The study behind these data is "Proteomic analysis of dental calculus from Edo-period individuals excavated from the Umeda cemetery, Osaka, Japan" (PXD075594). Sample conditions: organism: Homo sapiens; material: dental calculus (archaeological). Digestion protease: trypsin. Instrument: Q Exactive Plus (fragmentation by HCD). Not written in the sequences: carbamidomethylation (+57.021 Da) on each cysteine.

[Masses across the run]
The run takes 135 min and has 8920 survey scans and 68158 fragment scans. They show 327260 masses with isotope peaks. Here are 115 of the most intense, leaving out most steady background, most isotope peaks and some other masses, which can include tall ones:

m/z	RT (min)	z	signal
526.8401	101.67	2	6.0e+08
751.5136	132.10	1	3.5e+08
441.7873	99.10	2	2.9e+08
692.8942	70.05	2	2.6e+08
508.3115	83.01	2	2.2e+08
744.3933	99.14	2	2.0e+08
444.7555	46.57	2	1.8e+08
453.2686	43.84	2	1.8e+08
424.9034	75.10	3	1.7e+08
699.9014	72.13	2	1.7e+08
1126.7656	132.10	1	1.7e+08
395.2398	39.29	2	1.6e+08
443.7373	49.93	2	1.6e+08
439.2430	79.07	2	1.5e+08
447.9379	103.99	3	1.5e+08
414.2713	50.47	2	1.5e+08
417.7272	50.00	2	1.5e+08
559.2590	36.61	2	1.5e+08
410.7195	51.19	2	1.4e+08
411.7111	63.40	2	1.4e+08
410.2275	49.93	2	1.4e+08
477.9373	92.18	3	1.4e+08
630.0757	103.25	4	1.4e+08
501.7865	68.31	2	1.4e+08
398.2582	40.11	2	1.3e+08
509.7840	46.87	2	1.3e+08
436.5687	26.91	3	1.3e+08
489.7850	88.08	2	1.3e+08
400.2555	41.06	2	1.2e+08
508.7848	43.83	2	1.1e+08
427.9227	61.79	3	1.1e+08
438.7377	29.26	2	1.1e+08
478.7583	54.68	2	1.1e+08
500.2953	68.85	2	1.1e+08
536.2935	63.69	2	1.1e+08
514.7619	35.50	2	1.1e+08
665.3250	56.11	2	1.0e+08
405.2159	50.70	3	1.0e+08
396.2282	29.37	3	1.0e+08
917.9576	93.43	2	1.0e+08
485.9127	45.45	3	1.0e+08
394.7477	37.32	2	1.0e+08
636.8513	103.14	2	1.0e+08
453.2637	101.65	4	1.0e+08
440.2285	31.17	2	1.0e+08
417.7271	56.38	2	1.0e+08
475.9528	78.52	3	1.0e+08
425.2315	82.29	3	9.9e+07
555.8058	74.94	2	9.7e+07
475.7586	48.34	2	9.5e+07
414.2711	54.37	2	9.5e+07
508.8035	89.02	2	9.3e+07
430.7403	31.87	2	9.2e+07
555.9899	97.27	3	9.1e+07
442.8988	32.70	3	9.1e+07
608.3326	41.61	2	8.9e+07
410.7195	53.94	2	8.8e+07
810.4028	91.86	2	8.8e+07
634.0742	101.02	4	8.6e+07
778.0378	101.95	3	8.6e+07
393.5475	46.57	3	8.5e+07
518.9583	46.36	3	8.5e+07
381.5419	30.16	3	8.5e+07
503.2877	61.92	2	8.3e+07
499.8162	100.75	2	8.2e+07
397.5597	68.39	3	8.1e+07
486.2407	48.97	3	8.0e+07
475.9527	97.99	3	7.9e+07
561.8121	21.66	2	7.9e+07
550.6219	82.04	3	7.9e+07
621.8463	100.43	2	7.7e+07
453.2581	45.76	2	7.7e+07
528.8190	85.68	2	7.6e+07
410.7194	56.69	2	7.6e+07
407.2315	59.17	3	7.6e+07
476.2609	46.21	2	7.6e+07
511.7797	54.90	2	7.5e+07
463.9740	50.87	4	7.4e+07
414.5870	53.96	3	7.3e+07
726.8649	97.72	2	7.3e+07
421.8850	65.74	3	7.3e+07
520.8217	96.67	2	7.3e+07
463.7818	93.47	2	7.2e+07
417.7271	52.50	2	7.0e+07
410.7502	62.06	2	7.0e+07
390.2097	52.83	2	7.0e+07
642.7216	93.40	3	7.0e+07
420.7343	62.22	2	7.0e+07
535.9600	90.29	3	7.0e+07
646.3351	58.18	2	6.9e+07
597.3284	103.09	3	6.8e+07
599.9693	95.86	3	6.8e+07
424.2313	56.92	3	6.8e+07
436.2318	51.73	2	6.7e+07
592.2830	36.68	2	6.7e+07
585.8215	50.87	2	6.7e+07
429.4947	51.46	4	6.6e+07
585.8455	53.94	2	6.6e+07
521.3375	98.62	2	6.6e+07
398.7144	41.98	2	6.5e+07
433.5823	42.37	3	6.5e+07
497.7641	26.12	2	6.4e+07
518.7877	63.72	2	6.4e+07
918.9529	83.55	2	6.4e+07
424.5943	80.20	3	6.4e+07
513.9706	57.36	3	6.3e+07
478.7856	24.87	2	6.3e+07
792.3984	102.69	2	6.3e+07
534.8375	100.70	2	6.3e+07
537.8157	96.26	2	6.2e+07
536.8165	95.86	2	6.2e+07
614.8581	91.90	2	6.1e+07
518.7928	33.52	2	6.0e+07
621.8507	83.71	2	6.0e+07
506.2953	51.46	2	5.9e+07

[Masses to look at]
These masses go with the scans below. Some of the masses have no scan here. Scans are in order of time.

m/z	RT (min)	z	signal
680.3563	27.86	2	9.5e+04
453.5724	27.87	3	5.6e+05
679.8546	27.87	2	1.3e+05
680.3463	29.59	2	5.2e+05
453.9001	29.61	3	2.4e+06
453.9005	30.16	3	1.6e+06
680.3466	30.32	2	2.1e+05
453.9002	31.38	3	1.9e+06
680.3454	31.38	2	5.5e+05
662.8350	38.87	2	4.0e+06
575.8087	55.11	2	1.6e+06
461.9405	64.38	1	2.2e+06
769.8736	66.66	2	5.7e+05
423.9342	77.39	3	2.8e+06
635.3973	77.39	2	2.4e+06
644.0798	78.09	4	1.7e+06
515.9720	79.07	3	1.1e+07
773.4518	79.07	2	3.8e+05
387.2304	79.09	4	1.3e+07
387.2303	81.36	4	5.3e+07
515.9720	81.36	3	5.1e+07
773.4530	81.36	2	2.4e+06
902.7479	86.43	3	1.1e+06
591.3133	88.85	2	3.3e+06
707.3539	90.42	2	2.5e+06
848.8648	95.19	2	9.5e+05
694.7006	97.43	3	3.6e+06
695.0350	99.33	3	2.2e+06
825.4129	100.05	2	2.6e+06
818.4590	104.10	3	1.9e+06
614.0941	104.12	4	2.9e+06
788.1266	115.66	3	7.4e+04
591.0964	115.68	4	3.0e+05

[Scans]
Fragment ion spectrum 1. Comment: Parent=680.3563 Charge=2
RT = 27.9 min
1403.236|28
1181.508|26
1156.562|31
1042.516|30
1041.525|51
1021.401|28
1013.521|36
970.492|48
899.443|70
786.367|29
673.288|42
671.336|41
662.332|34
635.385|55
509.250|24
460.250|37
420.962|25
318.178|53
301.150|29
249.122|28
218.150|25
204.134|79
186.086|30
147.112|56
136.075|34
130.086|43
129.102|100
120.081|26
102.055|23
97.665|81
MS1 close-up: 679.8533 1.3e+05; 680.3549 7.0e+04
Assignment: GQERSDLLAANGK at M+1 (prob. 0.99)
Peak labels:
immonium E	102.055
y1-H2O	129.102
y1-NH3	130.086
y1	147.112
b2	186.086
y2	204.134
y3-NH3	301.150
y3	318.178
y5	460.250
p-NH3^2	671.336
b6	673.288
b7	786.367
b8	899.443
b9	970.492
b10	1041.525

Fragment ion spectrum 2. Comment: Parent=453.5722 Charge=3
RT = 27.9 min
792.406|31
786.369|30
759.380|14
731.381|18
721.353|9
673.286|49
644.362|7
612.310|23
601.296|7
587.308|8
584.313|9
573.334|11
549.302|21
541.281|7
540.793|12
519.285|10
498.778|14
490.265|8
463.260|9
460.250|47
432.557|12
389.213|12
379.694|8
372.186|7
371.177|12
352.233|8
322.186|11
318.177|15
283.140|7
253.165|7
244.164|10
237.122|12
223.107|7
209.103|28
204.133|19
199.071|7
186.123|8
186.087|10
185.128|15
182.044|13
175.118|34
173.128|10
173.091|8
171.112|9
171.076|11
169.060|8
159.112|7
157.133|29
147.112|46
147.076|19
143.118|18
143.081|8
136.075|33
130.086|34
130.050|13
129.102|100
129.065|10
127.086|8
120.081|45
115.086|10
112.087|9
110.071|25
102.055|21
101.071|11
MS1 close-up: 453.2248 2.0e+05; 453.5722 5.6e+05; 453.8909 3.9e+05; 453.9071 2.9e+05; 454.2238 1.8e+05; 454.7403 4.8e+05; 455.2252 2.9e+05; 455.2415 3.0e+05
Assignment: GQERSDLLAANGK (prob. 0.99)
Peak labels:
immonium Q	101.071
immonium E	102.055
immonium R-NH3	112.087
y1-H2O	129.102
y1-NH3	130.086
y1	147.112
b2-NH3	169.060
b2	186.087
y2-H2O	186.123
y2	204.133
y3	318.177
y4-NH3	372.186
y4	389.213
y5	460.250
y6	573.334
y11^2	587.308
b6	673.286
b7	786.369

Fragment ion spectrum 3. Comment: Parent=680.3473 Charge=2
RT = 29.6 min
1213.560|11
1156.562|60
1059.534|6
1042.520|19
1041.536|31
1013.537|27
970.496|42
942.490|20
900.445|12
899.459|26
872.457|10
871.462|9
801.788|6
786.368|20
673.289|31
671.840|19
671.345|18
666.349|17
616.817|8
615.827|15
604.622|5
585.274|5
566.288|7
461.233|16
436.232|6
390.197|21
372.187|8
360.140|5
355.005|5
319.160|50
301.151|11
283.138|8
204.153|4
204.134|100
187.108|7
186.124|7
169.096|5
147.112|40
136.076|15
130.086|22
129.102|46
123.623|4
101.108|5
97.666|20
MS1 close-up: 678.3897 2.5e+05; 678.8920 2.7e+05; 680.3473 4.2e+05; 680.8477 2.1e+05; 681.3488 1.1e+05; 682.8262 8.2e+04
Relative to scan 2, the neutral mass is about 0.99 Da heavier. Recurring here: that scan's b6, b7, y1 and y2. Moved by the same mass: scan 2's y3 to 319.160, y4 to 390.197, y5 to 461.233.
Assignment: GQERSDLLAAN(deam)GK (prob. 0.99)
Peak labels:
immonium K	101.108
y1-H2O	129.102
y1-NH3	130.086
y1	147.112
y2-H2O	186.124
y2-NH3	187.108
y2	204.134
y3-H2O	301.151
y3	319.160
y4-H2O	372.187
y4	390.197
y9-H2O^2	436.232
y5	461.233
p-H2O^2	671.345
p-NH3^2	671.840
b6	673.289
b7	786.368
y9-H2O	871.462
b8	899.459
b9	970.496
a10	1013.537
b10	1041.536
b11	1156.562
b12	1213.560

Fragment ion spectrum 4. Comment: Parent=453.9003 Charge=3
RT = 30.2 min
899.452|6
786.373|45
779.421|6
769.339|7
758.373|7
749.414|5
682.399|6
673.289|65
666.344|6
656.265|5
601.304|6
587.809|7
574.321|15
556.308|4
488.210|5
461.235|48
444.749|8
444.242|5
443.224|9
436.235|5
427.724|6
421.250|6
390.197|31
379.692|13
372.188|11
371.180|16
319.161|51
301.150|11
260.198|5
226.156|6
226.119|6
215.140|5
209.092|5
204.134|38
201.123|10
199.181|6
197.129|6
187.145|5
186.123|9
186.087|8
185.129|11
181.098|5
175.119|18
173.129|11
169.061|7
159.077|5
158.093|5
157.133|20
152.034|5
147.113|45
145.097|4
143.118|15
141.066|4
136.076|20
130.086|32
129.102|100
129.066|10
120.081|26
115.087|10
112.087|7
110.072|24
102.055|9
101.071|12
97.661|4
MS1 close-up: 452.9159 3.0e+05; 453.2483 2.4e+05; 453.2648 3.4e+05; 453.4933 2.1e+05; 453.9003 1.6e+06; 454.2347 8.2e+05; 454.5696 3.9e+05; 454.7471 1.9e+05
The same neutral mass as scan 3, at another charge. The peaks in common include scan 3's b6, b7, b8, y1, y2, y3, y4 and y5.
Assignment: GQERSDLLAAN(deam)GK (prob. 0.99)
Peak labels:
immonium Q	101.071
immonium E	102.055
immonium R-NH3	112.087
y1-H2O	129.102
y1-NH3	130.086
y1	147.113
int(LA-CO)	157.133
a2	158.093
b2-NH3	169.061
int(LA)	185.129
b2	186.087
y2-H2O	186.123
y2	204.134
y3-H2O	301.150
y3	319.161
y4-H2O	372.188
y4	390.197
y5	461.235
int(ERSD)	488.210
y6	574.321
y11^2	587.809
b6-NH3	656.265
b6	673.289
a7	758.373
b7	786.373
b8	899.452

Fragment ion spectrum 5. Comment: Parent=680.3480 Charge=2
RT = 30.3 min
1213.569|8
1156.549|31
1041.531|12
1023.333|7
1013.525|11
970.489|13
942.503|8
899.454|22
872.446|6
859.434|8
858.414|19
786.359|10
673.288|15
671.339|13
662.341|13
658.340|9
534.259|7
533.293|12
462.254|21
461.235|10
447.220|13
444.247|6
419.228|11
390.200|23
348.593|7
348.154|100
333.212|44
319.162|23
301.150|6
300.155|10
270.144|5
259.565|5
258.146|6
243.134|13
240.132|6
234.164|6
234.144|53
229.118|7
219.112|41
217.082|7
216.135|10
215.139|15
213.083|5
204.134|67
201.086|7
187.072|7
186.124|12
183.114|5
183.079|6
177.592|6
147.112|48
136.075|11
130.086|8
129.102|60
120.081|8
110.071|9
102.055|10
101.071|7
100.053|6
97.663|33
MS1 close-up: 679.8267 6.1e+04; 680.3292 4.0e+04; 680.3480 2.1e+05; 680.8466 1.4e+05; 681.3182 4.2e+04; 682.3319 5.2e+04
The same precursor as scan 3. Shared peaks include scan 3's b10, b11, b12, y1, y2, y3, y4 and y5.
Assignment: GQERSDLLAAN(deam)GK (prob. 0.99)
Peak labels:
immonium Q	101.071
immonium E	102.055
y1-H2O	129.102
y1-NH3	130.086
y1	147.112
y2-H2O	186.124
y2	204.134
y3-H2O	301.150
y3	319.162
y4	390.200
y5	461.235
p-H2O^2	671.339
b6	673.288
b7	786.359
y9-NH3	872.446
b8	899.454
a9	942.503
b9	970.489
b10	1041.531
b11	1156.549
b12	1213.569

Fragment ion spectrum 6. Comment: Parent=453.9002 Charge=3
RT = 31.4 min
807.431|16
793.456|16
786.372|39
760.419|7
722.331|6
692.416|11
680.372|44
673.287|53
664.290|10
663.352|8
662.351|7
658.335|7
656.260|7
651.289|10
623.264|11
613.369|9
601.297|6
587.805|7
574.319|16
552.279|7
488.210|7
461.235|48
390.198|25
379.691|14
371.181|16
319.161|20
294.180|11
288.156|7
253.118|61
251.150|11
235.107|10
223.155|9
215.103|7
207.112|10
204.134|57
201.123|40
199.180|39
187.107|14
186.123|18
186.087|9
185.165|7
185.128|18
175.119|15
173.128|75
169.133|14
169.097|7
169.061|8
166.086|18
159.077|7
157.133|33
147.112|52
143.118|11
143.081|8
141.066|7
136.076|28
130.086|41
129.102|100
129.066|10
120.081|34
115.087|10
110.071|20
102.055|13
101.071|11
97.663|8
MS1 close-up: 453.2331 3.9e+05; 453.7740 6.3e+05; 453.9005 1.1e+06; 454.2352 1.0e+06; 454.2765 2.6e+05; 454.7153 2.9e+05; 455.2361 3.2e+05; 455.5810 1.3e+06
Same precursor as scan 4. The peaks in common include that scan's b7, y1, y2, y3, y4, y5, y6 and y11^2.
Assignment: GQERSDLLAAN(deam)GK (prob. 0.99)
Peak labels:
immonium Q	101.071
immonium E	102.055
y1-H2O	129.102
y1-NH3	130.086
y1	147.112
b2-NH3	169.061
b2	186.087
y2-H2O	186.123
y2-NH3	187.107
y2	204.134
y3	319.161
y4	390.198
y5	461.235
int(ERSD)	488.210
y6	574.319
y11^2	587.805
b6-NH3	656.260
b6	673.287
b7	786.372

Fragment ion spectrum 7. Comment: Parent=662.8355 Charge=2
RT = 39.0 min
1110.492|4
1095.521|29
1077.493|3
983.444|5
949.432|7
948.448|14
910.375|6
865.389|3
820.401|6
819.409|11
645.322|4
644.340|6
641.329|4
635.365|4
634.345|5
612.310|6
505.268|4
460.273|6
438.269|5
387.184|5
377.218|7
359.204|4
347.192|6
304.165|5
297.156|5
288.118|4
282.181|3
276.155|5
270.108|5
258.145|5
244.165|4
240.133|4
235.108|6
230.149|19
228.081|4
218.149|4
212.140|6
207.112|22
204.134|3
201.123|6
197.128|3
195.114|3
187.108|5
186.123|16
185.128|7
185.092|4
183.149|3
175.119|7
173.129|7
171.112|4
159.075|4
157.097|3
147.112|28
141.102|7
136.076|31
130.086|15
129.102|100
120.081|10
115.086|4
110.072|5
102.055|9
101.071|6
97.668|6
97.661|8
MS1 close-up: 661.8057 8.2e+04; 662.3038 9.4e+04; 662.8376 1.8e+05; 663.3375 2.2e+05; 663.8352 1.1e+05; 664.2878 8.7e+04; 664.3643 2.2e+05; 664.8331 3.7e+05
Assignment: TKFETEELAEK (prob. 0.99)
Peak labels:
immonium E	102.055
immonium F	120.081
y1-H2O	129.102
y1-NH3	130.086
y1	147.112
b2-H2O	212.140
b2	230.149
y2-H2O	258.145
y2	276.155
y3	347.192
b3-H2O	359.204
b3	377.218
y4	460.273
y10^2	612.310
y7	819.409
b7	865.389
y8	948.448
y9-H2O	1077.493
y9	1095.521

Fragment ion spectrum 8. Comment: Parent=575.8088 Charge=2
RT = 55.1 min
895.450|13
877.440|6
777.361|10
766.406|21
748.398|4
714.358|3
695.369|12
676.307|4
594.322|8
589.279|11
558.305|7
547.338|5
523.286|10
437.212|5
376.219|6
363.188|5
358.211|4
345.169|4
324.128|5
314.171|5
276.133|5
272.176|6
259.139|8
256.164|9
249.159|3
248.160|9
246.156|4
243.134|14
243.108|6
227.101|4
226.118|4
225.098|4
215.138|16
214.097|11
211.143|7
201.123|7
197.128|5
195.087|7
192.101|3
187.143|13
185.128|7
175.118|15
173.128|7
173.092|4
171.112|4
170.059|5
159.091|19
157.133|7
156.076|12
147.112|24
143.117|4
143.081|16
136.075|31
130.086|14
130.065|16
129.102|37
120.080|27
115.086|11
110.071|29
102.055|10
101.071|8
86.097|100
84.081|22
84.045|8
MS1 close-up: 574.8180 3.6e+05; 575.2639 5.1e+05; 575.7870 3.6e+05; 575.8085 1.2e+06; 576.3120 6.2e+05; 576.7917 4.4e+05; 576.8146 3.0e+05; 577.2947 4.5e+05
Assignment: AALEATAFQTK (prob. 0.99)
Peak labels:
immonium E-H2O	84.045
immonium K-NH3	84.081
immonium L/I	86.097
immonium Q	101.071
immonium E	102.055
a2	115.086
immonium F	120.080
y1-H2O	129.102
y1-NH3	130.086
b2	143.081
y1	147.112
int(AL-CO)	157.133
int(AT)	173.092
int(AL)	185.128
int(LE-CO)	215.138
int(LE)	243.134
y2	248.160
b3	256.164
int(FQ)	276.133
int(ALE)	314.171
y3-H2O	358.211
y3	376.219
y4	523.286
y5	594.322
y6	695.369
y7-H2O	748.398
y7	766.406
y8-H2O	877.440
y8	895.450

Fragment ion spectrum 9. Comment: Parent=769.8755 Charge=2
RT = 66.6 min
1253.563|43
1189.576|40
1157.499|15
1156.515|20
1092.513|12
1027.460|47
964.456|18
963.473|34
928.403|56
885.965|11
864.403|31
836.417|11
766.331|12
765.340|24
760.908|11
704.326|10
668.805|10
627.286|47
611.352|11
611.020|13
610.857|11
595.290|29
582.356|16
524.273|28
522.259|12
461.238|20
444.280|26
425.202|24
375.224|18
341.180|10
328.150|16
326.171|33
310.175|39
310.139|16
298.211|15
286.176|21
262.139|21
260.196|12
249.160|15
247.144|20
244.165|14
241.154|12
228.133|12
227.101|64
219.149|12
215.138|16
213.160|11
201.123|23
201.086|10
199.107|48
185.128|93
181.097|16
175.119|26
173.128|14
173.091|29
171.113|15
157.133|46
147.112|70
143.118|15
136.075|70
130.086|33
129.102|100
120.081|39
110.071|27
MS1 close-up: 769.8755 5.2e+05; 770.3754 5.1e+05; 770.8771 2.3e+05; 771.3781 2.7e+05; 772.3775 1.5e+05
Assignment: IATPEVYNEM(ox)LDK (prob. 0.99)
Peak labels:
y1-H2O	129.102
y1-NH3	130.086
immonium Y	136.075
y1	147.112
a2	157.133
b2	185.128
y2	262.139
b3	286.176
int(TPE-H2O)	310.139
int(PEV)	326.171
int(TPE)	328.150
y3	375.224
y4	522.259
y10-CH4SO^2	595.290
y10^2	627.286
y11-H2O^2	668.805
y12-H2O^2	704.326
y6	765.340
y7-CH4SO	864.403
y7	928.403
y8-CH4SO	963.473
y8	1027.460
y9-CH4SO	1092.513
y9	1156.515
y10-CH4SO	1189.576
y10	1253.563

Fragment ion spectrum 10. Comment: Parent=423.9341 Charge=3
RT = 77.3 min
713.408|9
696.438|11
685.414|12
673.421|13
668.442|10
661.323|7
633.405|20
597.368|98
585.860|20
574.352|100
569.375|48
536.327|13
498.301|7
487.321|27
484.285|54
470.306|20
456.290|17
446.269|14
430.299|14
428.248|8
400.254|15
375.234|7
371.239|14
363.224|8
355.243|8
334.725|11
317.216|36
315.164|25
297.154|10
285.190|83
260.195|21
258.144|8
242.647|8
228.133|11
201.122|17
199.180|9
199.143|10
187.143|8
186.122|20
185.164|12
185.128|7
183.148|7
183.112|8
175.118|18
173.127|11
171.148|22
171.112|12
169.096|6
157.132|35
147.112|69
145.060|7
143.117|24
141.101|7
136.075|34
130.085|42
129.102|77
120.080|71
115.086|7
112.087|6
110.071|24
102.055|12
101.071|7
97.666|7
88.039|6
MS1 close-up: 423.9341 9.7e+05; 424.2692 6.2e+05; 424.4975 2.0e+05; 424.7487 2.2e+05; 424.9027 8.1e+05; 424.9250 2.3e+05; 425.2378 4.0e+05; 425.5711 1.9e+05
Assignment: VVREIVSGLGLK (prob. 0.99)
Peak labels:
immonium E	102.055
immonium R-NH3	112.087
y1-H2O	129.102
y1-NH3	130.085
int(GL-CO)	143.117
int(SG)	145.060
y1	147.112
int(GL)	171.112
a2	171.148
b2	199.143
int(GLG)	228.133
b4^2	242.647
int(SGL)	258.144
y2	260.195
int(SGLG)	315.164
y3	317.216
b3	355.243
y4	430.299
a4	456.290
b4	484.285
y5	487.321
int(VREI)	498.301
y10^2	536.327
a5	569.375
y6	574.352
y11^2	585.860
b5	597.368
a6	668.442
y7	673.421
b6	696.438

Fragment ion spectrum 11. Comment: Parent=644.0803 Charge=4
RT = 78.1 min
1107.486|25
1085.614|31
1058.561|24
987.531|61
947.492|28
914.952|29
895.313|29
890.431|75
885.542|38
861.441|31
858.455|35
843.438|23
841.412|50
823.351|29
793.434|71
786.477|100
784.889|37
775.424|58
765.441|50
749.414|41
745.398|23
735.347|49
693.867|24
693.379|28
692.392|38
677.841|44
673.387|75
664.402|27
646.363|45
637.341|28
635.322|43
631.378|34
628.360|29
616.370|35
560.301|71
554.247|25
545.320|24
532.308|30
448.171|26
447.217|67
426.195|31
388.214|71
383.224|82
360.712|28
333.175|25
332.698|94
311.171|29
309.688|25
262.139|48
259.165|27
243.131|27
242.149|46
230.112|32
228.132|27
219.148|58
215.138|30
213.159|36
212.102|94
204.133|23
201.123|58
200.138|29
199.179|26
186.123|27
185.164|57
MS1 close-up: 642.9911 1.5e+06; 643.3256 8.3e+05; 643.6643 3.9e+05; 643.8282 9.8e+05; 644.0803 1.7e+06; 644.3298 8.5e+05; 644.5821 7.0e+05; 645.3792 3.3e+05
Assignment: RKPYFTPNVDCGDHVIIINADK at M+1 (prob. 0.98)
Peak labels:
y2	262.139
int(PNV)	311.171
y3	333.175
b6-H2O^2	388.214
int(PNVD)	426.195
y4	447.217
b4	545.320
y5	560.301
y6	673.387
y12^2	677.841
b5	692.392
y13^2	735.347
a6	765.441
b6-H2O	775.424
y14^2	784.889
y7	786.477
b6	793.434
y8	885.542
y16^2	890.431

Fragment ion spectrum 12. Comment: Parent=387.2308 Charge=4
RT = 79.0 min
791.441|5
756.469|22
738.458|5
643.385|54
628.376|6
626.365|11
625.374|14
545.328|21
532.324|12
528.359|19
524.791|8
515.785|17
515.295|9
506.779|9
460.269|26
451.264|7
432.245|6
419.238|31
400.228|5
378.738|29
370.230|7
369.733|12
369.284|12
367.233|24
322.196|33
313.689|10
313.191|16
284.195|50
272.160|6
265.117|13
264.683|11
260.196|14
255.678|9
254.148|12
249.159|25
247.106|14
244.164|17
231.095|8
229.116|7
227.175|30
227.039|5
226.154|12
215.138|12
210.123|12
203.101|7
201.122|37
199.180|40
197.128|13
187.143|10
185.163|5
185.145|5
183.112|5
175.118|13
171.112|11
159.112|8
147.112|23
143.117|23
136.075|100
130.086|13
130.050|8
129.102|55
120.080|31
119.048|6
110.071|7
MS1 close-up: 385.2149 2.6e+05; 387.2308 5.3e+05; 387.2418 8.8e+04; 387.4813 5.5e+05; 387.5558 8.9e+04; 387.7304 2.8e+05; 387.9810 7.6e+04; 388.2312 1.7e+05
Assignment: ILGLTEYLDRKPK (prob. 0.99)
Peak labels:
y1-H2O	129.102
y1-NH3	130.086
immonium Y	136.075
int(LG-CO)	143.117
y1	147.112
int(LG)	171.112
int(LT-CO)	187.143
int(LT-H2O)	197.128
a2	199.180
int(LD-CO)	201.122
int(TE-CO)	203.101
int(LT)	215.138
y2-H2O	226.154
b2	227.175
int(LD)	229.116
int(TE)	231.095
y2	244.164
int(GLT-H2O)	254.148
y4^2	264.683
int(GLT)	272.160
b3	284.195
y5-H2O^2	313.191
y5^2	322.196
y6-H2O^2	369.733
y6^2	378.738
int(DRK)	400.228
y7-H2O^2	451.264
y7^2	460.269
y8-H2O^2	515.785
y8^2	524.791
y4	528.359
y5-H2O	625.374
y5-NH3	626.365
y5	643.385
y6-H2O	738.458
y6	756.469

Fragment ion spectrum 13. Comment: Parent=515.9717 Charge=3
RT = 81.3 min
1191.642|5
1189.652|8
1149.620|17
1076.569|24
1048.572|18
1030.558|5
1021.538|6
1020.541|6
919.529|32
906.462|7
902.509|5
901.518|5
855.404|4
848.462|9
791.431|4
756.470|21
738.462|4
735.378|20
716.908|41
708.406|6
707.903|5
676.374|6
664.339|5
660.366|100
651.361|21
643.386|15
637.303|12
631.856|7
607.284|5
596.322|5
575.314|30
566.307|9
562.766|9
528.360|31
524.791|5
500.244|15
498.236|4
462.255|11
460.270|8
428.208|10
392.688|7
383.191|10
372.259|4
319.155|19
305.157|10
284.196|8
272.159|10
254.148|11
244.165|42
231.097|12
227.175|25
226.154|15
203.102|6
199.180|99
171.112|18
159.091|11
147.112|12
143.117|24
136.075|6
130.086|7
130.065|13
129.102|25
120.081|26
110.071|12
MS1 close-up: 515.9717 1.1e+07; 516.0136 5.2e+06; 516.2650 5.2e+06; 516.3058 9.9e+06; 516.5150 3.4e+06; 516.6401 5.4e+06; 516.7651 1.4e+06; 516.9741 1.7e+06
The same neutral mass as scan 12, at another charge, but 2 min later. Shared peaks include scan 12's b3, y1, y2, y4, y5, y6, y7^2 and y8^2.
Assignment: ILGLTEYLDRKPK (prob. 0.99)
Peak labels:
y1-H2O	129.102
y1-NH3	130.086
immonium Y	136.075
int(LG-CO)	143.117
y1	147.112
int(LG)	171.112
a2	199.180
int(TE-CO)	203.102
y2-H2O	226.154
b2	227.175
int(TE)	231.097
y2	244.165
int(GLT-H2O)	254.148
int(GLT)	272.159
b3	284.196
y3	372.259
y7^2	460.270
y8^2	524.791
y4	528.360
y9-H2O^2	566.307
y9^2	575.314
y10^2	631.856
y5	643.386
y11-H2O^2	651.361
y11^2	660.366
y12-H2O^2	707.903
y12-H2O^2 isotope	708.406
y12^2	716.908
y6-H2O	738.462
y6	756.470
y7-H2O	901.518
y7-NH3	902.509
y7	919.529
y8-H2O	1030.558
y8	1048.572
y9	1149.620

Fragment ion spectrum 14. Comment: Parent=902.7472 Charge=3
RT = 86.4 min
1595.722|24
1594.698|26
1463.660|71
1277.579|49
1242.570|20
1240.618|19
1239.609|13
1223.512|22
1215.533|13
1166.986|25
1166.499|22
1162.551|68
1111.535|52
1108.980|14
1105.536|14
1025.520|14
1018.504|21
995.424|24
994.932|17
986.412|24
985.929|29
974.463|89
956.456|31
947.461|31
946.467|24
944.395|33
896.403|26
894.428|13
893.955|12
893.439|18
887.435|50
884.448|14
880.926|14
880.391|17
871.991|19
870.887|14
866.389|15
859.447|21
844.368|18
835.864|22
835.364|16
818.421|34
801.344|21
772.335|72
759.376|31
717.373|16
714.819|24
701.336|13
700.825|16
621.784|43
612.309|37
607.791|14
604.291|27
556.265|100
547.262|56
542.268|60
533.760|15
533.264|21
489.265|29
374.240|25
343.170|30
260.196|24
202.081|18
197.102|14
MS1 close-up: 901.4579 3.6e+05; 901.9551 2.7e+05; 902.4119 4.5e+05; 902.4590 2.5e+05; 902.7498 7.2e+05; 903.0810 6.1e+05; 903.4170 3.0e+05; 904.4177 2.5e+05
Assignment: RGEPTAFQSHMWDGSAETLDDNIK at M+1 (prob. 0.99)
Peak labels:
b2-NH3	197.102
y2	260.196
b3	343.170
y3	374.240
y4	489.265
b10-H2O^2	547.262
b10^2	556.265
y5	604.291
b6	612.309
b11^2	621.784
b12^2	714.819
y6	717.373
b7	759.376
b13^2	772.335
y7	818.421
b15-H2O^2	835.364
b15-NH3^2	835.864
b15^2	844.368
y15^2	866.389
b16-H2O^2	870.887
b8	887.435
p-H2O^3	896.403
b17^2	944.395
a9	946.467
y8	947.461
b9-H2O	956.456
b9	974.463
b18-H2O^2	985.929
b18-NH3^2	986.412
b18^2	994.932
y9	1018.504
y10	1105.536
b20^2	1108.980
b10	1111.535
y11	1162.551
b21^2	1166.499
b22^2	1223.512
b11	1242.570
y12	1277.579
y13	1463.660
y14	1594.698

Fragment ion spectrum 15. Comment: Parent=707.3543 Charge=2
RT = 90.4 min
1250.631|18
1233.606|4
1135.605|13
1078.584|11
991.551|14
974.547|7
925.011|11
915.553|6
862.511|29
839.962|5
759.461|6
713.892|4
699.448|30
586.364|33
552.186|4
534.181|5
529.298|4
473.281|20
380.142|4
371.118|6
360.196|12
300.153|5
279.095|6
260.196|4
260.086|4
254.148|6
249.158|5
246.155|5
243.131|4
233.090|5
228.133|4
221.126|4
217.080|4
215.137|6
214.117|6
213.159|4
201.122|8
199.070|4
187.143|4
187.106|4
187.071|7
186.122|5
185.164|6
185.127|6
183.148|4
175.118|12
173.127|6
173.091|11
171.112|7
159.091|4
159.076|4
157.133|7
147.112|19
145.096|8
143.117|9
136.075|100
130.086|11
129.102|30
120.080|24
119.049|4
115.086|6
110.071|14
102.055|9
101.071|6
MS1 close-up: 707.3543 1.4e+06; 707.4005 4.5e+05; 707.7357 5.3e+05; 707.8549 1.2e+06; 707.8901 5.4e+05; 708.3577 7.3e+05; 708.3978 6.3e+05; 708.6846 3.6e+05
Assignment: YDGSEYLLLNAR (prob. 0.99)
Peak labels:
immonium E	102.055
immonium Y	136.075
y1	175.118
int(SE-H2O)	199.070
int(SE)	217.080
int(LN)	228.133
y2	246.155
int(DGS)	260.086
b2	279.095
y3	360.196
int(SEY)	380.142
y4	473.281
b5-H2O	534.181
b5	552.186
y5	586.364
y6	699.448
y7	862.511
y8	991.551
y9	1078.584
y10	1135.605
y11-NH3	1233.606
y11	1250.631

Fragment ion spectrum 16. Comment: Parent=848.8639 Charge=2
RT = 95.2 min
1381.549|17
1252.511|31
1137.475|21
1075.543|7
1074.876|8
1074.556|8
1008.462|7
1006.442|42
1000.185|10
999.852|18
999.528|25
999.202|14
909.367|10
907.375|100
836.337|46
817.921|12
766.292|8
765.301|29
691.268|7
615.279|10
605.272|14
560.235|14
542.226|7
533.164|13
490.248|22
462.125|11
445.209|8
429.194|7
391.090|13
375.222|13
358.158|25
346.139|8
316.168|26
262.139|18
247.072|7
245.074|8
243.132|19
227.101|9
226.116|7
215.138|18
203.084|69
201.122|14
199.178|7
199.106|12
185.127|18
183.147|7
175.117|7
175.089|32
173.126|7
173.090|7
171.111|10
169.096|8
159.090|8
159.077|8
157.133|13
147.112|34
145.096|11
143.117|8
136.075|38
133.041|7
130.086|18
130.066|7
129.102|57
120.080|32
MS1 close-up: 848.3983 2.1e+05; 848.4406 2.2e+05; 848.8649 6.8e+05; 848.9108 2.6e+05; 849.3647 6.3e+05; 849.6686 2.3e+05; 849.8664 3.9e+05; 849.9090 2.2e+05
Assignment: MALEDMVAACDDIDK (prob. 0.99)
Peak labels:
y1-H2O	129.102
y1-NH3	130.086
immonium C(cam)	133.041
int(VA-CO)	143.117
y1	147.112
int(AL-CO)	157.133
int(VA)	171.111
a2	175.089
int(AL)	185.127
b2	203.084
int(LE-CO)	215.138
int(LE)	243.132
int(ED)	245.074
int(DM)	247.072
y2	262.139
b3	316.168
int(DMV)	346.139
int(LED)	358.158
y3	375.222
int(CDD)	391.090
int(ALED)	429.194
b4	445.209
int(ACDD)	462.125
y4	490.248
b5-H2O	542.226
b5	560.235
y5	605.272
b6	691.268
y6	765.301
y7	836.337
y8	907.375
y9	1006.442
y10	1137.475
y11	1252.511
y12	1381.549

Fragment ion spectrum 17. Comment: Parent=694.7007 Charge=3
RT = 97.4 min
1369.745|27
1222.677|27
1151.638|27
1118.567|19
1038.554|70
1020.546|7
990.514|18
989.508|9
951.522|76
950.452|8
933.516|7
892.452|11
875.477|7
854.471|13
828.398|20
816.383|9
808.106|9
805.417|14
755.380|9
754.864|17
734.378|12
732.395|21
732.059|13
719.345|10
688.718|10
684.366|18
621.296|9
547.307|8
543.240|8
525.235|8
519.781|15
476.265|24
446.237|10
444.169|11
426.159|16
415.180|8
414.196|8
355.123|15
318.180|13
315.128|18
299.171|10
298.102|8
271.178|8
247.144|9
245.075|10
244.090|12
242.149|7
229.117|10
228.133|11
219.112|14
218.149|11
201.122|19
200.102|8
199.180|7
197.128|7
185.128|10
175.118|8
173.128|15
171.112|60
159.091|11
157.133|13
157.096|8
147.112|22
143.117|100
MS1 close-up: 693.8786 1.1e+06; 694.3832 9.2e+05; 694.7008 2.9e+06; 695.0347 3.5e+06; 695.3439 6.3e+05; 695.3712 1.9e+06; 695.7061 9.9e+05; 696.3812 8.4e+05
Assignment: AVEDAGAVFAISPGLHESLAK (prob. 0.99)
Peak labels:
a2	143.117
y1	147.112
int(AI-CO)	157.133
b2	171.112
int(AI)	185.128
int(AGA)	200.102
y2-NH3	201.122
y2	218.149
int(FA)	219.112
int(GAV)	228.133
int(VE)	229.117
int(DAG)	244.090
int(ED)	245.075
int(VF)	247.144
int(AGAV)	299.171
int(DAGA)	315.128
int(AVF)	318.180
b4	415.180
y9^2	476.265
y10^2	519.781
b6	543.240
y5	547.307
int(PGLHES)	621.296
y6	684.366
y8	854.471
y9-H2O	933.516
y9	951.522
y10-H2O	1020.546
y10	1038.554
y11	1151.638
y12	1222.677
y13	1369.745

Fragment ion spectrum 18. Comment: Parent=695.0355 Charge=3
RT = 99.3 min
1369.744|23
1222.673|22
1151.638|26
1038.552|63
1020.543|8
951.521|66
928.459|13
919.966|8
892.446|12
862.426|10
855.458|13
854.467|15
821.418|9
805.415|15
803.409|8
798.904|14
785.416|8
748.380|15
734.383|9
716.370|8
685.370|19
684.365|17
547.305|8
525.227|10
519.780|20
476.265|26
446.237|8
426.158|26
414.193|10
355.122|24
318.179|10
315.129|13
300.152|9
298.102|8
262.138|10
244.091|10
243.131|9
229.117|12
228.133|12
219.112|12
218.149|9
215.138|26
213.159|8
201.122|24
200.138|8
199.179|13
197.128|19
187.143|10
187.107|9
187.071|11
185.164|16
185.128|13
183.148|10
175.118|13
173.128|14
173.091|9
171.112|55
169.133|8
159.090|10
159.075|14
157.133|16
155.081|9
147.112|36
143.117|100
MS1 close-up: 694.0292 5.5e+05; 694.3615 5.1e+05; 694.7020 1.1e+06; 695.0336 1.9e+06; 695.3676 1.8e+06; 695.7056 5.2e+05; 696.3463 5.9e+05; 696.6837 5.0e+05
Assignment: AVEDAGAVFAISPGLHESLAK at M+1 (prob. 0.99)
Peak labels:
a2	143.117
y1	147.112
int(PG)	155.081
int(AI-CO)	157.133
int(DA-CO)	159.075
b2	171.112
int(AI)	185.128
int(DA)	187.071
y2-H2O	200.138
y2-NH3	201.122
y2	218.149
int(FA)	219.112
int(GAV)	228.133
int(VE)	229.117
int(DAG)	244.091
b3	300.152
int(DAGA)	315.129
int(AVF)	318.179
y9^2	476.265
y10^2	519.780
b6-H2O	525.227
y5	547.305
y6	684.365
y13^2	685.370
y8	854.467
y9	951.521
y10-H2O	1020.543
y10	1038.552
y11	1151.638
y12	1222.673
y13	1369.744

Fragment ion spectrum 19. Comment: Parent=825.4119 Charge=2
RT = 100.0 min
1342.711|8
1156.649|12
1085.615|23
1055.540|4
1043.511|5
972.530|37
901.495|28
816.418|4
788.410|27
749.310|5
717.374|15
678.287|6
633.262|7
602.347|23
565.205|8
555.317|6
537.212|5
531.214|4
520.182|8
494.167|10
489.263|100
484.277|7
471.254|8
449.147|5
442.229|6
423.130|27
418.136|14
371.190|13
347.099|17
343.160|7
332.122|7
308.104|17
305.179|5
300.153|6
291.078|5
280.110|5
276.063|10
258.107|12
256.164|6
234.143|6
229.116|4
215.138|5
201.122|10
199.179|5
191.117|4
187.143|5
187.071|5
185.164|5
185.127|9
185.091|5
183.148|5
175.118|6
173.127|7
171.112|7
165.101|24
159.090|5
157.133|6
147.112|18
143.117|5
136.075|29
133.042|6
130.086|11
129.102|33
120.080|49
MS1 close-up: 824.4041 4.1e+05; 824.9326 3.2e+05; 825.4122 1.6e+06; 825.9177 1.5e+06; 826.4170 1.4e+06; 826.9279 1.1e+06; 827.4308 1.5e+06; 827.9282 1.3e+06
Assignment: FCDAALALADIPSASK (prob. 0.99)
Peak labels:
immonium F	120.080
y1-H2O	129.102
y1-NH3	130.086
immonium C(cam)	133.042
y1	147.112
int(AL-CO)	157.133
int(PS)	185.091
int(AL)	185.127
int(DA)	187.071
int(DI-CO)	201.122
int(DI)	229.116
y2	234.143
int(AAL)	256.164
int(DAA)	258.107
int(CD)	276.063
a2	280.110
int(LAD)	300.153
y3	305.179
b2	308.104
int(PSAS)	343.160
int(CDA)	347.099
int(DAAL)	371.190
int(CDAA)	418.136
b3	423.130
y5-H2O	471.254
y5	489.263
b4	494.167
a5	537.212
b5	565.205
y6	602.347
b6	678.287
y7	717.374
y8	788.410
y9	901.495
y10	972.530
y11	1085.615
y12	1156.649
y14	1342.711

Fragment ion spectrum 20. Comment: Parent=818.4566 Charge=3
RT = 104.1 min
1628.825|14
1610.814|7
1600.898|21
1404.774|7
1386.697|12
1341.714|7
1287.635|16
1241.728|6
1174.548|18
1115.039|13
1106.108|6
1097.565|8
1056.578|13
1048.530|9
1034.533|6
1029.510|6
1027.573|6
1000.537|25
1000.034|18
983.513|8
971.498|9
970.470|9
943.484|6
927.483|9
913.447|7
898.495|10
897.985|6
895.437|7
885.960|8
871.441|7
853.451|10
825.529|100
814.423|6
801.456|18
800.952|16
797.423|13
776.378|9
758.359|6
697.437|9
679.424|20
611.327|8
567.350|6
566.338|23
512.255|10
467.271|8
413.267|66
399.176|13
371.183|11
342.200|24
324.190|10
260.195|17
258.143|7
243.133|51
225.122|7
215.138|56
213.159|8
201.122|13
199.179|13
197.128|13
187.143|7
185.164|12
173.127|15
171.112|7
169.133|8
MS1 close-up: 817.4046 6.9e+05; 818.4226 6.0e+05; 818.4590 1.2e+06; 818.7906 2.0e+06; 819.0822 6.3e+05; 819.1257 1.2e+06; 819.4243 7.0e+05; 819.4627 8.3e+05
Assignment: EIVIGFGHPVYTISDPRNVVIK (prob. 0.90)
Peak labels:
int(PV-CO)	169.133
int(IG)	171.112
int(IS-CO)	173.127
int(IV-CO)	185.164
int(PV)	197.128
int(IS)	201.122
int(IV)	213.159
a2	215.138
b2-H2O	225.122
b2	243.133
y2	260.195
b3-H2O	324.190
b3	342.200
int(GFGH)	399.176
y7^2	413.267
int(PRNV)	467.271
int(PRNVV)	566.338
int(PRNVVI)	679.424
y14^2	800.952
y14^2 isotope	801.456
y7	825.529
b8	853.451
y16^2	897.985
y18^2	1000.034
y18^2 isotope	1000.537
y19^2	1056.578
y20^2	1106.108
y12	1404.774
y14	1600.898
b15-H2O	1610.814
b15	1628.825

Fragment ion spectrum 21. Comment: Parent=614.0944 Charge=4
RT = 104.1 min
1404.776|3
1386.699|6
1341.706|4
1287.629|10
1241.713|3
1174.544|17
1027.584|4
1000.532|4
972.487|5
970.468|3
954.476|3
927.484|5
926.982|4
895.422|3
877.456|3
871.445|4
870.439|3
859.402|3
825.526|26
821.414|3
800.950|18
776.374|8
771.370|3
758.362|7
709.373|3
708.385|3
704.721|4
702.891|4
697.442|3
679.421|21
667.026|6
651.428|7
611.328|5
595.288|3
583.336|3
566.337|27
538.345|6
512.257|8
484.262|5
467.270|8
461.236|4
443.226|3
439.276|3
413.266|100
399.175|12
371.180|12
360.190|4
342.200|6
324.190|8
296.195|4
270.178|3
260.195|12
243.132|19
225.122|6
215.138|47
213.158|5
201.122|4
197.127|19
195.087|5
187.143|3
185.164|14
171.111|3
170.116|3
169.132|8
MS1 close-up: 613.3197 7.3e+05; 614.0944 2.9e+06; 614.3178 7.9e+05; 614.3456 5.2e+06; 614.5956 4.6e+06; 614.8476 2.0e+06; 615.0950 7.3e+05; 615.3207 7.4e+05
The same neutral mass as scan 20, at another charge and at about the same time. The peaks in common include scan 20's b2, b3, y2, y7, y7^2, y12 and y14^2.
Assignment: EIVIGFGHPVYTISDPRNVVIK (prob. 0.90)
Peak labels:
int(PV-CO)	169.132
int(IG)	171.111
int(IV-CO)	185.164
int(GH)	195.087
int(PV)	197.127
int(IS)	201.122
int(IV)	213.158
a2	215.138
b2-H2O	225.122
b2	243.132
y2	260.195
int(VIG)	270.178
b3-H2O	324.190
b3	342.200
int(PVY)	360.190
int(GFGH)	399.175
y7^2	413.266
int(PVYT)	461.236
int(PRNV)	467.270
int(PRNVV)	566.337
y18^3	667.026
int(PRNVVI)	679.421
y12^2	702.891
y19^3	704.721
y14^2	800.950
y7	825.526
y9	1027.584
y11	1241.713
y12	1404.776

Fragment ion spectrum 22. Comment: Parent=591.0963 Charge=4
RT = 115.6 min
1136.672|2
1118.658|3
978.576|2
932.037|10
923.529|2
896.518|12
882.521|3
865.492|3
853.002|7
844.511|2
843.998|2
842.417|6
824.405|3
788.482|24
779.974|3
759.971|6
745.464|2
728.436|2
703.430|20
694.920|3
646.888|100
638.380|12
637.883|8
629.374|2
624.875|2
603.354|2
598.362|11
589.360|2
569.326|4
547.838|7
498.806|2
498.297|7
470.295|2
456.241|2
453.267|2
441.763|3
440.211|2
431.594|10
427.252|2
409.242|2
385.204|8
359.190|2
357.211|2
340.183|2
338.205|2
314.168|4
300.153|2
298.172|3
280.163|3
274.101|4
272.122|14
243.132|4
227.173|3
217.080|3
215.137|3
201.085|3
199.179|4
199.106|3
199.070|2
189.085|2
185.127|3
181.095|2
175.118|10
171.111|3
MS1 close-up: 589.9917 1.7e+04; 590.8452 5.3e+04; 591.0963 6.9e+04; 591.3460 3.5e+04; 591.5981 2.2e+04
Assignment: AAELLASEGLLPTVLHTSLLRR at M+1 (prob. 0.99)
Peak labels:
int(GL)	171.111
y1	175.118
int(PT-H2O)	181.095
int(LA)	185.127
int(TS)	189.085
int(SE-H2O)	199.070
int(PT)	199.106
int(LL-CO)	199.179
int(AE)	201.085
int(EL-CO)	215.137
int(SE)	217.080
int(LL)	227.173
int(EL)	243.132
b3	272.122
int(SEG)	274.101
int(PTV-H2O)	280.163
int(PTV)	298.172
int(EGL)	300.153
int(AEL)	314.168
a4	357.211
b4	385.204
int(AELL)	427.252
y11^3	431.594
y7^2	441.763
y9^2	547.838
b6	569.326
y10-H2O^2	589.360
y10^2	598.362
y11-H2O^2	637.883
y11-NH3^2	638.380
y11^2	646.888
y12-NH3^2	694.920
y12^2	703.430
y6-NH3	728.436
y6	745.464
y13^2	759.971
y14-NH3^2	779.974
y14^2	788.482
b9-H2O	824.405
b9	842.417
y15-H2O^2	843.998
y15^2	853.002
y7-NH3	865.492
y7	882.521
y16^2	896.518
y17-NH3^2	923.529
y17^2	932.037
y8-NH3	978.576

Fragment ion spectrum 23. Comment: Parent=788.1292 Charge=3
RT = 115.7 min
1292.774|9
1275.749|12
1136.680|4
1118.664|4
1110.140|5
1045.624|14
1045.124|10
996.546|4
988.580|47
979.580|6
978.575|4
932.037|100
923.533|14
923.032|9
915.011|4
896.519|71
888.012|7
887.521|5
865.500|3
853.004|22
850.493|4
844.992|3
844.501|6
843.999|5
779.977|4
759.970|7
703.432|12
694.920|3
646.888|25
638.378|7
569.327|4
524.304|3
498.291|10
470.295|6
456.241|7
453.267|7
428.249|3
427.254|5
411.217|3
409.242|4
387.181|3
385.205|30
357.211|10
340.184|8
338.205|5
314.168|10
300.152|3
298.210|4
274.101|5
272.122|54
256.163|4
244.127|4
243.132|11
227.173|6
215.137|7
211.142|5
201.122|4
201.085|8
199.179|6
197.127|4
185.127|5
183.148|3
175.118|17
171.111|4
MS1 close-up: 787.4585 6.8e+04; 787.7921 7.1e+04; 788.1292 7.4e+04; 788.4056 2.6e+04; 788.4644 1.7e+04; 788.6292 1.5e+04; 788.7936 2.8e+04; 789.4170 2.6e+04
Assignment: AAELLASEGLLPTVLHTSLLRR at M+2 (prob. 0.90)
Peak labels:
int(GL)	171.111
y1	175.118
int(LP-CO)	183.148
int(LA)	185.127
int(LL-CO)	199.179
int(AE)	201.085
int(TV)	201.122
int(LP)	211.142
int(EL-CO)	215.137
int(LL)	227.173
int(EL)	243.132
a3	244.127
b3	272.122
int(SEG)	274.101
int(LLA)	298.210
int(EGL)	300.152
int(AEL)	314.168
a4	357.211
b4	385.205
int(SEGL)	387.181
int(AELL)	427.254
a5	470.295
b5	498.291
b6	569.327
y11-NH3^2	638.378
y11^2	646.888
y12-NH3^2	694.920
y12^2	703.432
y13^2	759.970
y14-NH3^2	779.977
y15-H2O^2	843.999
y15-H2O^2 isotope	844.501
y15^2	853.004
y7-NH3	865.500
y16-H2O^2	887.521
y16-NH3^2	888.012
y16^2	896.519
y17-H2O^2	923.032
y17-NH3^2	923.533
y17^2	932.037
y8-NH3	978.575
y18-H2O^2	979.580
y18^2	988.580
y19^2	1045.124
y19^2 isotope	1045.624
y11-NH3	1275.749
y11	1292.774

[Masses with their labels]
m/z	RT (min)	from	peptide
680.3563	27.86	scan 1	GQERSDLLAANGK at M+1
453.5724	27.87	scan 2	GQERSDLLAANGK
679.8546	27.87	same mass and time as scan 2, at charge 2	GQERSDLLAANGK
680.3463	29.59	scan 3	GQERSDLLAAN(deam)GK
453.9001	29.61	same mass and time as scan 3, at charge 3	GQERSDLLAAN(deam)GK
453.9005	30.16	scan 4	GQERSDLLAAN(deam)GK
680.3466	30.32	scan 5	GQERSDLLAAN(deam)GK
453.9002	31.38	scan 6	GQERSDLLAAN(deam)GK
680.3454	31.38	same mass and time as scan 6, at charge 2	GQERSDLLAAN(deam)GK
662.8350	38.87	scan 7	TKFETEELAEK
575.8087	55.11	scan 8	AALEATAFQTK
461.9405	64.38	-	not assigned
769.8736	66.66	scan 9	IATPEVYNEM(ox)LDK
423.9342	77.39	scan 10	VVREIVSGLGLK
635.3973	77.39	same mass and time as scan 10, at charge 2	VVREIVSGLGLK
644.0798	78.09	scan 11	RKPYFTPNVDCGDHVIIINADK at M+1
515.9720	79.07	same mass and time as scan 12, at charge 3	ILGLTEYLDRKPK
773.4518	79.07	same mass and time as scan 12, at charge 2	ILGLTEYLDRKPK
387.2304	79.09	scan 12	ILGLTEYLDRKPK
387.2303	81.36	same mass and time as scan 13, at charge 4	ILGLTEYLDRKPK
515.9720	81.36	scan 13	ILGLTEYLDRKPK
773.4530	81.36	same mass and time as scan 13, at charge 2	ILGLTEYLDRKPK
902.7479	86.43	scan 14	RGEPTAFQSHMWDGSAETLDDNIK at M+1
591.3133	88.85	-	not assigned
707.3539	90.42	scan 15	YDGSEYLLLNAR
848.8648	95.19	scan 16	MALEDMVAACDDIDK
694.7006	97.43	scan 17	AVEDAGAVFAISPGLHESLAK
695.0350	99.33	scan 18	AVEDAGAVFAISPGLHESLAK at M+1
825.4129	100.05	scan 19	FCDAALALADIPSASK
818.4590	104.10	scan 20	EIVIGFGHPVYTISDPRNVVIK
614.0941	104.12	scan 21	EIVIGFGHPVYTISDPRNVVIK
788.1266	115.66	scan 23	AAELLASEGLLPTVLHTSLLRR at M+2
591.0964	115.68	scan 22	AAELLASEGLLPTVLHTSLLRR at M+1